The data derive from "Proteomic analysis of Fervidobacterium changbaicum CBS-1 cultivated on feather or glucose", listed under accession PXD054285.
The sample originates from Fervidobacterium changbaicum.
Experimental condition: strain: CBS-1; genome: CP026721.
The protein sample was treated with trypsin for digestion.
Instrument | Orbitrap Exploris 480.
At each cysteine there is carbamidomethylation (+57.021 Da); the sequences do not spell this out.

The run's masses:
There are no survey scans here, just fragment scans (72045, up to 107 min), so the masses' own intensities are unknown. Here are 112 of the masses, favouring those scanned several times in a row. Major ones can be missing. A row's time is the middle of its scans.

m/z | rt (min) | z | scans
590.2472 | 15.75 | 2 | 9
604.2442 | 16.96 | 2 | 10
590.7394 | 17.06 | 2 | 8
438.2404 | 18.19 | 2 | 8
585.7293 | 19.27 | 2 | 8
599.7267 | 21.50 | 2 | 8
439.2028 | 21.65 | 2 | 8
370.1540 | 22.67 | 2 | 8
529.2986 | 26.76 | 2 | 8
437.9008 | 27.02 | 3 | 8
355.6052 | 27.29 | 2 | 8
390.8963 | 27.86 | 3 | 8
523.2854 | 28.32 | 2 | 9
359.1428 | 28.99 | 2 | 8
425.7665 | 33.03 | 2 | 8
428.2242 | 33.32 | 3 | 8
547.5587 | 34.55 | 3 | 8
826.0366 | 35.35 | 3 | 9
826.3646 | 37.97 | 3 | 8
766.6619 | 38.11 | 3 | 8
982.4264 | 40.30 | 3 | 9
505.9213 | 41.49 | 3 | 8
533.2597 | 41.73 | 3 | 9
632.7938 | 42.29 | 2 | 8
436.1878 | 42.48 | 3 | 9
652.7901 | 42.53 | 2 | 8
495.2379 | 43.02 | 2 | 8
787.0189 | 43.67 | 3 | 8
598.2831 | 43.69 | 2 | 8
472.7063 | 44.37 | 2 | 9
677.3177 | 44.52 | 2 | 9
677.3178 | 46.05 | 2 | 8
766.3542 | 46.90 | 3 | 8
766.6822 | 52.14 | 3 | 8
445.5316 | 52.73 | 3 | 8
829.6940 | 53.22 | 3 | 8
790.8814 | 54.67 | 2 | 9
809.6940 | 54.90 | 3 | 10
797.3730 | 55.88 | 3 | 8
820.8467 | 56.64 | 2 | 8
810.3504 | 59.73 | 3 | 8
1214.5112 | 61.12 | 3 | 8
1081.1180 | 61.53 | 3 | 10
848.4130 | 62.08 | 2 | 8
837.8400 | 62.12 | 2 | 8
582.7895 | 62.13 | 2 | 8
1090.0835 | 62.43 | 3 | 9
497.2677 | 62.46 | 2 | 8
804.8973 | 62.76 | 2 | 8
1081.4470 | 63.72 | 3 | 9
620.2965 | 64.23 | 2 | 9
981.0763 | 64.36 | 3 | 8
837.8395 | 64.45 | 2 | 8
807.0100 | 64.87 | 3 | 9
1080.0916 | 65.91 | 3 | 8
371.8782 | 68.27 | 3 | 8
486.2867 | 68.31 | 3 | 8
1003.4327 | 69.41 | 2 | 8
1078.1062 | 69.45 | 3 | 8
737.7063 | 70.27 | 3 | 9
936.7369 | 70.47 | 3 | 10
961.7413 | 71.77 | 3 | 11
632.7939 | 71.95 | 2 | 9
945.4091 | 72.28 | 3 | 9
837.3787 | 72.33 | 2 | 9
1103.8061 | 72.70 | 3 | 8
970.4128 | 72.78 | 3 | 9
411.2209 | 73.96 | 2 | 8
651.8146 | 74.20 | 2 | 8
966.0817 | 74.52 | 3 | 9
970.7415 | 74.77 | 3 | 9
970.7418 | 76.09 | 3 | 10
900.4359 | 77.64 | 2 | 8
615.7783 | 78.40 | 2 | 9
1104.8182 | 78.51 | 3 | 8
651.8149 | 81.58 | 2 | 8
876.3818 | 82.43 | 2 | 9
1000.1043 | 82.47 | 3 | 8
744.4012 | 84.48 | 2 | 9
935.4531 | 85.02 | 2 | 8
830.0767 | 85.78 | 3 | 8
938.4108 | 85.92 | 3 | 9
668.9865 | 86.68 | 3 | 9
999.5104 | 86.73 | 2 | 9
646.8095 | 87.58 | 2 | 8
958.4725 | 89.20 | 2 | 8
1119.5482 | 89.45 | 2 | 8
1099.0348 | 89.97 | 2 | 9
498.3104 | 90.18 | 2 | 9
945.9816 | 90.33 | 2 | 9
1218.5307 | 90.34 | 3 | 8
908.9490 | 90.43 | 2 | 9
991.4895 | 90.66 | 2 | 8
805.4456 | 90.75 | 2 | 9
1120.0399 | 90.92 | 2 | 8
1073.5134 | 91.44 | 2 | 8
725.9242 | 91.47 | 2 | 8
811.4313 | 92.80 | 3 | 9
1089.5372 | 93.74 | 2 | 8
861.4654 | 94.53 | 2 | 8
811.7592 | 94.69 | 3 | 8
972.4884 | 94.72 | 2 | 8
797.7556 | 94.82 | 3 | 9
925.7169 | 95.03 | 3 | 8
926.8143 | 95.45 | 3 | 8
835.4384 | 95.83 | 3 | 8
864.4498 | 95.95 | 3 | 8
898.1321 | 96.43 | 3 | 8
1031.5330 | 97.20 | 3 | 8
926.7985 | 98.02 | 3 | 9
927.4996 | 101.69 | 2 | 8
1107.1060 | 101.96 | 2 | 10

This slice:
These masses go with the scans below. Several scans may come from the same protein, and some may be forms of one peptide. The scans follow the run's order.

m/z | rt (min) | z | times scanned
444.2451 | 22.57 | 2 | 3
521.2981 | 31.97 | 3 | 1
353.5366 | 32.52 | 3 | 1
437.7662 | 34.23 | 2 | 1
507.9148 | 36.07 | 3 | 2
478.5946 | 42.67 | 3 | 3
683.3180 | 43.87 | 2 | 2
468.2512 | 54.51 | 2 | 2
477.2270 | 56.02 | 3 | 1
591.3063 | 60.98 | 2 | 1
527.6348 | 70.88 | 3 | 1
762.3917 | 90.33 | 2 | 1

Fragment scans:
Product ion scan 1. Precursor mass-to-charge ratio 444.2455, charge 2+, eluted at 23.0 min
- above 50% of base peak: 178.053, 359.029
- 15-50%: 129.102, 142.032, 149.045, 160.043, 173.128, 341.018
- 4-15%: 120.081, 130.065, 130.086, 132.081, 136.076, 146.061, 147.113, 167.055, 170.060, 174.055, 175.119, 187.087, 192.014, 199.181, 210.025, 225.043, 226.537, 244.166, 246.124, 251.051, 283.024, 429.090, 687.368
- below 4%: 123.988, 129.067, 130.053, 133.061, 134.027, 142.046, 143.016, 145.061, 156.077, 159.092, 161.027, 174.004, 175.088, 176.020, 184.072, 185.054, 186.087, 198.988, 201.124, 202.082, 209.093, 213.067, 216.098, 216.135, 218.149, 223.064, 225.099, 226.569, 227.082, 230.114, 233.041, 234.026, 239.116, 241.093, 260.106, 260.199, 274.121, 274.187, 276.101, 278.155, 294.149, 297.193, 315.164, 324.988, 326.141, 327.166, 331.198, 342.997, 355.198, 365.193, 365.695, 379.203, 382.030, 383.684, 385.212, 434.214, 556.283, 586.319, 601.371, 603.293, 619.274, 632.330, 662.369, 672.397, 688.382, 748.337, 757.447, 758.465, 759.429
Peak assignments:
129.102: y1-H2O
130.086: y1-NH3
147.113: y1
173.128: a2
201.124: b2
244.166: y2
355.198: y3-H2O
586.319: y5
687.368: y6
Plausible peptides:
#1 SLTNVEPK (speculative, 30%)
From: RND transporter (CBS1_07255, A0ABX5QSV2), if the peptide is right

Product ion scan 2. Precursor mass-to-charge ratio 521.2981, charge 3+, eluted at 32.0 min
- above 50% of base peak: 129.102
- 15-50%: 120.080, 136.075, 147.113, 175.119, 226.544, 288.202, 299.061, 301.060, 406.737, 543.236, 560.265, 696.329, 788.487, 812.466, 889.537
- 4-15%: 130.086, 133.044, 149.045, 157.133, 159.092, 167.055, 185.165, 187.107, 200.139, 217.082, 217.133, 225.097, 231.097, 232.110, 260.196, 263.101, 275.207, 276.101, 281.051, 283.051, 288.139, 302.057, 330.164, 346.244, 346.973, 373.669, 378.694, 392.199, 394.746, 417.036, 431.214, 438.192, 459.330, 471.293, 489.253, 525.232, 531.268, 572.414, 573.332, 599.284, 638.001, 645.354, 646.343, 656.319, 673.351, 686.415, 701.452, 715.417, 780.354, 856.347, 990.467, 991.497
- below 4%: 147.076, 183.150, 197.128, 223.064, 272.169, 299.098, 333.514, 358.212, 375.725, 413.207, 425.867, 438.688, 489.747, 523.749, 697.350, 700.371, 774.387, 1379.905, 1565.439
Peak assignments:
129.102: y1-H2O
130.086: y1-NH3
147.113: y1
275.207: y2
330.164: internal SEL
346.244: y3
378.694: b7-H2O(2+)
394.746: y7(2+)
431.214: b8(2+)
459.330: y4
543.236: b5-NH3
560.265: b5
572.414: y5
645.354: a6
656.319: b6-NH3
673.351: b6
701.452: y6
774.387: b7
788.487: y7
889.537: y8
990.467: b9
Plausible peptides:
#1 KSETNITSELIAKK (firm, 99%)
From: RND transporter (CBS1_07255, A0ABX5QSV2)

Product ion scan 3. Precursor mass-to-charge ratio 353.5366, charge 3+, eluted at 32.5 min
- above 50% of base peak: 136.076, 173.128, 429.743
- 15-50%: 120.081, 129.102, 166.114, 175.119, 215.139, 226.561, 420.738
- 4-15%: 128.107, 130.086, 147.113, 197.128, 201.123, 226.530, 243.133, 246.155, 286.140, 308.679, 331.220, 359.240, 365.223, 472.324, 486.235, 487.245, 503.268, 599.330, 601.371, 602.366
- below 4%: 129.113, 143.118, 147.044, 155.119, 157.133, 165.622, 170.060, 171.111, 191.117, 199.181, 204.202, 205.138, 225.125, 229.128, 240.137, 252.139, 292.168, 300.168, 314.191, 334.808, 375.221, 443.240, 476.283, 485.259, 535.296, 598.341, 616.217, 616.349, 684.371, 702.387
Peak assignments:
129.113: imm R
143.118: internal IG-CO
166.114: y2(2+)
171.111: internal IG
173.128: a2
175.119: y1
201.123: b2
243.133: y4-H2O(2+)
252.139: y4(2+)
286.140: internal IGD
300.168: y5-NH3(2+)
308.679: y5(2+)
314.191: y2-NH3
331.220: y2
365.223: y6(2+)
420.738: y7-H2O(2+)
429.743: y7(2+)
485.259: y4-H2O
503.268: y4
598.341: y5-H2O
599.330: y5-NH3
616.349: y5
Plausible peptides:
#1 SIEIIGDRR (firm, 99%)
From: EamA/RhaT family transporter (CBS1_04135, A0ABX5QUT3)

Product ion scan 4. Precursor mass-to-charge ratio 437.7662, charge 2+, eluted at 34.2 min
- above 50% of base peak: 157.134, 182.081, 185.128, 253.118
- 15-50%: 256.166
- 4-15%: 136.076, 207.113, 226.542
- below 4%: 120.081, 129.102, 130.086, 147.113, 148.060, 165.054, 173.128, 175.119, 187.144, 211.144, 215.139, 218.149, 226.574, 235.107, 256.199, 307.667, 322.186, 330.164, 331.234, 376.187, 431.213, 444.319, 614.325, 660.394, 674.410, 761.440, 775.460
Peak assignments:
129.102: y1-H2O
130.086: y1-NH3
147.113: y1
187.144: a2
215.139: b2
218.149: y2
322.186: y6-NH3(2+)
331.234: y3
431.213: b4
444.319: y4
660.394: y6
761.440: y7
Plausible peptides:
#1 ITSELIAK (good, 90%)
From: RND transporter (CBS1_07255, A0ABX5QSV2)

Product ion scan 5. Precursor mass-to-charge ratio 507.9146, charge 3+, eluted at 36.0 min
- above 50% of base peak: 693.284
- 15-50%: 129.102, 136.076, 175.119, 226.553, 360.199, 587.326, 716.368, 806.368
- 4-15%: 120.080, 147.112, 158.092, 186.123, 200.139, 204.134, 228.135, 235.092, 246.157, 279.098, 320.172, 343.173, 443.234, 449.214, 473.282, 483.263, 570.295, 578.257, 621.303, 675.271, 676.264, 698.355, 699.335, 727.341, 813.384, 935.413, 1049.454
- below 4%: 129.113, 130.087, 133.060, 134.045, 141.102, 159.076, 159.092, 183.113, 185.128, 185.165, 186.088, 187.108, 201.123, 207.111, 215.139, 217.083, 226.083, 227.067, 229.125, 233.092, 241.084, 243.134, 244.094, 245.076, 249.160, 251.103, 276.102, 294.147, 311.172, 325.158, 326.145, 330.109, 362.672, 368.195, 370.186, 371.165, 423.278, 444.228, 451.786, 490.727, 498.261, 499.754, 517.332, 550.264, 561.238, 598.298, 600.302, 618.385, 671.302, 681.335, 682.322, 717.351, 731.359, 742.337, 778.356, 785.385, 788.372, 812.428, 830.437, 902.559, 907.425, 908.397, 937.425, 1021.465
Peak assignments:
129.113: a1
136.076: imm Y
158.092: y1-NH3
175.119: y1
186.088: internal NA
200.139: internal NI-CO
215.139: internal LE-CO
217.083: internal ED-CO
226.083: internal EN-H2O
227.067: internal ED-H2O
228.135: internal NI
243.134: internal LE
244.094: internal EN
245.076: internal ED
246.157: y2
320.172: b2
343.173: y3-NH3
360.199: y3
449.214: b3
473.282: y4
550.264: a4
570.295: y5-NH3
578.257: b4
587.326: y5
675.271: b5-H2O
676.264: b5-NH3
693.284: b5
698.355: y6-H2O
699.335: y6-NH3
716.368: y6
806.368: b6
812.428: y7-NH3
935.413: b7
1021.465: a8
1049.454: b8
Plausible peptides:
#1 RYEEDLENINAR (firm, 99%)
From: Uncharacterized protein (CBS1_08205, A0ABX5QTA0)

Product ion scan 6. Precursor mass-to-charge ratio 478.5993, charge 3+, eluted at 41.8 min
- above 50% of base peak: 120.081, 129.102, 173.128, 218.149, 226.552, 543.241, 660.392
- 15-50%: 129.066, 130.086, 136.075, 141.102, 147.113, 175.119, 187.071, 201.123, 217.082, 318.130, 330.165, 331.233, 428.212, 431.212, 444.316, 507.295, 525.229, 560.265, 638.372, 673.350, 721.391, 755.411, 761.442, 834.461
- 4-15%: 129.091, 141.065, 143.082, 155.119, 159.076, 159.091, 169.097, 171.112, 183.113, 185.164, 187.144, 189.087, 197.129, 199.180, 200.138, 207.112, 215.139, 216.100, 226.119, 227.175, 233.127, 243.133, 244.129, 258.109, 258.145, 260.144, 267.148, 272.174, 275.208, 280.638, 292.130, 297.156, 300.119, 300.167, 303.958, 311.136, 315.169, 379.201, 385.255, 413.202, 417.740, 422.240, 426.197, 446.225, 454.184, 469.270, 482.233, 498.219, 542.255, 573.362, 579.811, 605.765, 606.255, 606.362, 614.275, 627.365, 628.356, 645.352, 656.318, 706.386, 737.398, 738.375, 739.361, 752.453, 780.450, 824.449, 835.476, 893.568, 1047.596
Relative to scan 2, this peptide measures about 128.10 Da lighter. The peaks in common include scan 2's b5, b6 and y1. Shifted by that mass: scan 2's y3 to 218.149 (y2 here), y4 to 331.233 (y3 here), y5 to 444.316 (y4 here), y6 to 573.362 (y5 here), y7 to 660.392 (y6 here).
Peak assignments:
129.102: y1-H2O
130.086: y1-NH3
147.113: y1
200.138: y2-H2O
201.123: y2-NH3
218.149: y2
280.638: b5(2+)
300.119: internal SET-H2O
318.130: internal SET
330.165: internal SEL
331.233: y3
428.212: b4-H2O
431.212: internal ITSE
444.316: y4
446.225: b4
542.255: b5-H2O
543.241: b5-NH3
560.265: b5
573.362: y5
645.352: a6
656.318: b6-NH3
660.392: y6
673.350: b6
761.442: y7
Plausible peptides:
#1 KSETNITSELIAK (firm, 99%)
From: RND transporter (CBS1_07255, A0ABX5QSV2)
Likely interfering peptide: AGEEGGVLDVTMKK, charge 3, m/z 478.58; its peaks: b2 129.066, b3 258.109, y2 275.208, y4 507.295, y5 606.362, y6 721.391

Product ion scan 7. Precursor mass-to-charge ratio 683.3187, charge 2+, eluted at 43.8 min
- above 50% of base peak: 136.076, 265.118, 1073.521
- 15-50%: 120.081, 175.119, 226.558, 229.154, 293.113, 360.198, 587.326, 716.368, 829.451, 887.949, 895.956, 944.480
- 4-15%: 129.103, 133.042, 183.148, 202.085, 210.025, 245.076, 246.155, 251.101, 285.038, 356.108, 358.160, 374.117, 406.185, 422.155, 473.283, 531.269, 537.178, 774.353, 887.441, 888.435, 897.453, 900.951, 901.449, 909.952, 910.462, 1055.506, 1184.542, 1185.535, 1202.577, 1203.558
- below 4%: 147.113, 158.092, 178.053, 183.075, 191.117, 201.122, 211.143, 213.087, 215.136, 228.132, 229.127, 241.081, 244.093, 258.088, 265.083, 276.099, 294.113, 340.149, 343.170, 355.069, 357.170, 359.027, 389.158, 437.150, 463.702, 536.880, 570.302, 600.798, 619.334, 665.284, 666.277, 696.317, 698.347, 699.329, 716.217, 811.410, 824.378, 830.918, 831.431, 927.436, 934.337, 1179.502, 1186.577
Against scan 5, the neutral mass is about 156.10 Da lighter. The peaks in common include scan 5's y1, y2, y3, y4, y5 and y6. Shifted by that mass: scan 5's b3 to 293.113 (b2 here), b4 to 422.155 (b3 here), b5 to 537.178 (b4 here).
Peak assignments:
136.076: imm Y
158.092: y1-NH3
175.119: y1
228.132: internal NI
229.127: y2-NH3
244.093: internal EN
245.076: internal ED
246.155: y2
265.118: a2
293.113: b2
340.149: internal EDL-H2O
343.170: y3-NH3
356.108: internal EED-H2O
358.160: internal EDL
360.198: y3
374.117: internal EED
422.155: b3
473.283: y4
537.178: b4
570.302: y5-NH3
587.326: y5
716.368: y6
829.451: y7
944.480: y8
1055.506: y9-H2O
1073.521: y9
1185.535: y10-NH3
Plausible peptides:
#1 YEEDLENINAR (firm, 99%)
From: Uncharacterized protein (CBS1_08205, A0ABX5QTA0)

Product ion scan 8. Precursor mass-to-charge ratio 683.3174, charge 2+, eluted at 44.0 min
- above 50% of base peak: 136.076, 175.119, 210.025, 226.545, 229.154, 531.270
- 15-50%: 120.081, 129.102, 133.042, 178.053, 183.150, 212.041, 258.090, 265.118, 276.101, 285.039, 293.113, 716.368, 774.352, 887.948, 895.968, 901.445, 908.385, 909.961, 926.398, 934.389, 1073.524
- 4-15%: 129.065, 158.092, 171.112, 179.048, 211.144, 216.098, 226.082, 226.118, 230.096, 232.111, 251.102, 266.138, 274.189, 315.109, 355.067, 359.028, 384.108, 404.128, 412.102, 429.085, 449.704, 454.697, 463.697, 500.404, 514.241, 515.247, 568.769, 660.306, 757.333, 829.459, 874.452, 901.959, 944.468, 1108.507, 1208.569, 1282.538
Same precursor as scan 7 and at about the same time. The peaks in common include that scan's b2, y1, y6, y7 and y9.
Peak assignments:
136.076: imm Y
158.092: y1-NH3
175.119: y1
265.118: a2
293.113: b2
716.368: y6
829.459: y7
1073.524: y9
Plausible peptides:
#1 YEEDLENINAR (firm, 99%)
From: Uncharacterized protein (CBS1_08205, A0ABX5QTA0)

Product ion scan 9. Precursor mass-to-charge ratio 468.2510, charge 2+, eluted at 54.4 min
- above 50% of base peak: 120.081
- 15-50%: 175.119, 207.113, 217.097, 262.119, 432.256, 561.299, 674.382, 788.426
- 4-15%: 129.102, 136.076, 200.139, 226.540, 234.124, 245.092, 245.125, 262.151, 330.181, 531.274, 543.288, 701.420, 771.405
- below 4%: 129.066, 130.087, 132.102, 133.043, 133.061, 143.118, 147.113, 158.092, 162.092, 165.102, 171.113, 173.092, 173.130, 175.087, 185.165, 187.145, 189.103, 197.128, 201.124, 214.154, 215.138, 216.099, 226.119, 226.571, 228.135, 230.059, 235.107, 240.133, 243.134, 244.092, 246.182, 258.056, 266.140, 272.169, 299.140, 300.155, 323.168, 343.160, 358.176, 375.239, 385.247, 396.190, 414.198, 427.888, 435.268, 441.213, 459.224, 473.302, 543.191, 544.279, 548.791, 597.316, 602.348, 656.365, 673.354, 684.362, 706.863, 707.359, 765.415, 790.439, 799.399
Peak assignments:
120.081: imm F
143.118: internal GI-CO
158.092: y1-NH3
171.113: internal GI
173.130: internal IS-CO
175.119: y1
200.139: internal NI-CO
201.124: internal IS
215.138: internal IE-CO
228.135: internal NI
234.124: a2
243.134: internal IE
245.092: b2-NH3
245.125: y2-NH3
262.119: b2
262.151: y2
300.155: internal IEG
358.176: b3-NH3
414.198: internal NIEG
432.256: y4
543.288: y5-H2O
561.299: y5
674.382: y6
771.405: y7-NH3
788.426: y7
Plausible peptides:
#1 FNIEGISR (firm, 99%)
From: RND transporter (CBS1_07255, A0ABX5QSV2)

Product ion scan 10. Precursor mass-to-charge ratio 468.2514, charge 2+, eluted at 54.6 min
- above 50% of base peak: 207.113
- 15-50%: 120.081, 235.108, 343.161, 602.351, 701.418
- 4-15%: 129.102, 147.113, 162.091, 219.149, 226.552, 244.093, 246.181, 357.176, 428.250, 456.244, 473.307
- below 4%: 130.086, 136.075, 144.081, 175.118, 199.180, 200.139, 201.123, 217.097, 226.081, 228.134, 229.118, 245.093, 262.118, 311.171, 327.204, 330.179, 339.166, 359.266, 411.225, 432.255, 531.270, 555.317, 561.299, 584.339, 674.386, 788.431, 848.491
Same precursor as scan 9 and at about the same time. The peaks in common include scan 9's b2, y1, y4, y5, y6 and y7.
Peak assignments:
120.081: imm F
175.118: y1
245.093: b2-NH3
262.118: b2
432.255: y4
561.299: y5
674.386: y6
788.431: y7
Plausible peptides:
#1 FNIEGISR (good, 90%)
From: RND transporter (CBS1_07255, A0ABX5QSV2)
Likely interfering peptide: SFVENIVK, charge 2, m/z 468.26; its peaks: y1 147.113, b2 235.108, y2 246.181, y3 359.266, y4 473.307, y5 602.351, y6 701.418, y7 848.491

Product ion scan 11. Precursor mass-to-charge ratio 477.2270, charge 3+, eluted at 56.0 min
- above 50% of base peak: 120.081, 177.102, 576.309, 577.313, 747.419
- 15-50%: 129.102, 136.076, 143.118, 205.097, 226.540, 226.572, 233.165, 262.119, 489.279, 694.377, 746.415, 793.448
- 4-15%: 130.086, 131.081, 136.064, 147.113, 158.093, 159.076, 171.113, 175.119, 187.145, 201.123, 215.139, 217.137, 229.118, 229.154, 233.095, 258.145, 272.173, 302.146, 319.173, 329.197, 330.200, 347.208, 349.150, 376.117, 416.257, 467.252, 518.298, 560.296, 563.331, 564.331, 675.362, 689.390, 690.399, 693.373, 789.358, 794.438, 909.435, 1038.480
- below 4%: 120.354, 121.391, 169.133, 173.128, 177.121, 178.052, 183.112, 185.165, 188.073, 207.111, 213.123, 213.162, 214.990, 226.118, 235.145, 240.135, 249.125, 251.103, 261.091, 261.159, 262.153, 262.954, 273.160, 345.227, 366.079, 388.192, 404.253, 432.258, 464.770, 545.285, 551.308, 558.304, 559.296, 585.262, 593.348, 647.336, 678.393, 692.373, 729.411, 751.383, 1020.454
Peak assignments:
120.081: imm F
129.102: y1-H2O
130.086: y1-NH3
147.113: y1
233.165: a2
258.145: y2-H2O
261.159: b2
404.253: y3
518.298: y4
585.262: y9(2+)
647.336: y5
909.435: y7
1020.454: y8-H2O
1038.480: y8
Plausible peptides:
#1 FLMEDFENKEK (firm, 99%)
From: Chemotaxis protein CheW (CBS1_02740, A0ABX5QQM9)

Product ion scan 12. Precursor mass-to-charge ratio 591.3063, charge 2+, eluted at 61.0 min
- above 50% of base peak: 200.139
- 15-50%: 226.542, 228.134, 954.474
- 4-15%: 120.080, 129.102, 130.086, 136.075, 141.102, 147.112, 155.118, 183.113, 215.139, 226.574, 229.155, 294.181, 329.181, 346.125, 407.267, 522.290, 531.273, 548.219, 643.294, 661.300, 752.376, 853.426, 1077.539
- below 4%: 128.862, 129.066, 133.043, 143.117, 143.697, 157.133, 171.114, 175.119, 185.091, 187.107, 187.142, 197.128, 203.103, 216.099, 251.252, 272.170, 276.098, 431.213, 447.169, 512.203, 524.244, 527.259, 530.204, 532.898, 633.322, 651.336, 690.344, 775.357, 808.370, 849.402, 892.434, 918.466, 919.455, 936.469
Peak assignments:
120.080: imm F
129.102: y1-H2O
130.086: y1-NH3
147.112: y1
185.091: internal TT-H2O
187.142: internal IT-CO
197.128: internal IT-H2O
200.139: a2
203.103: internal TT
215.139: internal IT
228.134: b2
294.181: y2
329.181: b3
346.125: internal TED
407.267: y3
447.169: internal TTED
522.290: y4
531.273: b5
633.322: y5-H2O
643.294: b6-NH3
651.336: y5
752.376: y6
853.426: y7
936.469: y8-H2O
954.474: y8
Plausible peptides:
#1 NITTTEDLFK (firm, 99%)
From: RND transporter (CBS1_07255, A0ABX5QSV2)

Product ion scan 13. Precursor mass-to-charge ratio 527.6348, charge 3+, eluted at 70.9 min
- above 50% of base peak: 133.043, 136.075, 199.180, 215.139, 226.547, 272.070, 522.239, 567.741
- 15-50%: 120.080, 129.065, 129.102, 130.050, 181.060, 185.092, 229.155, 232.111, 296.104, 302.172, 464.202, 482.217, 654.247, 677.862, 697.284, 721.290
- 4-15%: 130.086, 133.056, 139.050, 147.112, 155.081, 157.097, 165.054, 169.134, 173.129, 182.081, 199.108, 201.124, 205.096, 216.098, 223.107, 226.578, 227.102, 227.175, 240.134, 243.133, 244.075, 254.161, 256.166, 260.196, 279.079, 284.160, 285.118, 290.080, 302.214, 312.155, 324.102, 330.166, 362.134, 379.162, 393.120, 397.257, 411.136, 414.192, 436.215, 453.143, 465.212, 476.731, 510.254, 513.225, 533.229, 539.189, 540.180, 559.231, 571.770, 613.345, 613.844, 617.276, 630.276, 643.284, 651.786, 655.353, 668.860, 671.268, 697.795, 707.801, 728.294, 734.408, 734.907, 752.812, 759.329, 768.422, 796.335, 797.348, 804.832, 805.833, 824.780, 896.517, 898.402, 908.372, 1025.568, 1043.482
Peak assignments:
129.102: y1-H2O
130.086: y1-NH3
147.112: y1
199.180: a2
227.175: b2
260.196: y2
397.257: y3
613.345: y10(2+)
613.844: y10(2+) M+1
655.353: y5
668.860: y11-H2O(2+)
677.862: y11(2+)
734.408: y12(2+)
734.907: y12(2+) M+1
768.422: y6
896.517: y7
1025.568: y8
Plausible peptides:
#1 LLESLEKLEEHLK (good, 90%)
From: Uncharacterized protein (CBS1_08205, A0ABX5QTA0)

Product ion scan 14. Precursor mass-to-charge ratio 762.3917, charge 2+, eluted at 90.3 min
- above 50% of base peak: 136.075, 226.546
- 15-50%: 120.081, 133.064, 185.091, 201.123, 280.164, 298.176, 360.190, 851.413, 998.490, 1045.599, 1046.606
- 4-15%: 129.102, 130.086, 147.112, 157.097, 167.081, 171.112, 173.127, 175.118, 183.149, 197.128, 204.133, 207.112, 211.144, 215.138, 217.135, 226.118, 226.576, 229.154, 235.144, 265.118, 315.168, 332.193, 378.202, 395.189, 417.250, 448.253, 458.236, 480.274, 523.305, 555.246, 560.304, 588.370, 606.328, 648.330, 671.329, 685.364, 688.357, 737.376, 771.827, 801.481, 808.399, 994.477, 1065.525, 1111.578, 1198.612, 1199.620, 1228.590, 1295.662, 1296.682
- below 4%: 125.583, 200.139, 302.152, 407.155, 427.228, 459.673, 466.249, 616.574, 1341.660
Peak assignments:
120.081: imm F
129.102: y1-H2O
130.086: y1-NH3
136.075: imm Y
147.112: y1
201.123: a2
204.133: y2
298.176: a3
315.168: y3-NH3
332.193: y3
395.189: b4-H2O
407.155: internal YQD
560.304: y5
648.330: y11(2+)
671.329: y6-NH3
688.357: y6
851.413: y7
998.490: y8
1111.578: y9
1198.612: y10
1199.620: y10 M+1
1295.662: y11
Plausible peptides:
#1 DIPSLFYQDIQGK (firm, 99%)
From: RND transporter (CBS1_07255, A0ABX5QSV2)

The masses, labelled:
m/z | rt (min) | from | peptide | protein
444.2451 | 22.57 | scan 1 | SLTNVEPK (only a guess) | RND transporter (A0ABX5QSV2), if the peptide is right
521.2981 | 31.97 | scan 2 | KSETNITSELIAKK | RND transporter (A0ABX5QSV2)
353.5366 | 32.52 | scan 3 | SIEIIGDRR | EamA/RhaT family transporter (A0ABX5QUT3)
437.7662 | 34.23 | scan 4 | ITSELIAK | RND transporter (A0ABX5QSV2)
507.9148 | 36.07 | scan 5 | RYEEDLENINAR | Uncharacterized protein (A0ABX5QTA0)
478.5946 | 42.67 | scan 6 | KSETNITSELIAK | RND transporter (A0ABX5QSV2)
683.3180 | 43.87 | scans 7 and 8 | YEEDLENINAR | Uncharacterized protein (A0ABX5QTA0)
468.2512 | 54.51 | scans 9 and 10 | FNIEGISR | RND transporter (A0ABX5QSV2)
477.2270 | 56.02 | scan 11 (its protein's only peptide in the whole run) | FLMEDFENKEK | Chemotaxis protein CheW (A0ABX5QQM9) (rests on one peptide)
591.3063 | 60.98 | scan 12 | NITTTEDLFK | RND transporter (A0ABX5QSV2)
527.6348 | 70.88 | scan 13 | LLESLEKLEEHLK | Uncharacterized protein (A0ABX5QTA0)
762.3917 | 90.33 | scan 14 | DIPSLFYQDIQGK | RND transporter (A0ABX5QSV2)

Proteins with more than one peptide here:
- Scans 2, 4, 6, 9, 10, 12 and 14: 6 peptides of RND transporter (CBS1_07255, A0ABX5QSV2). These scans cover residues 323-330, 453-466, 556-565 and 570-582 of its 795 residues. Scan 1 may belong here too.
- Scans 5, 7, 8 and 13: 3 peptides of Uncharacterized protein (CBS1_08205, A0ABX5QTA0). These scans cover residues 10-34 of its 116 residues.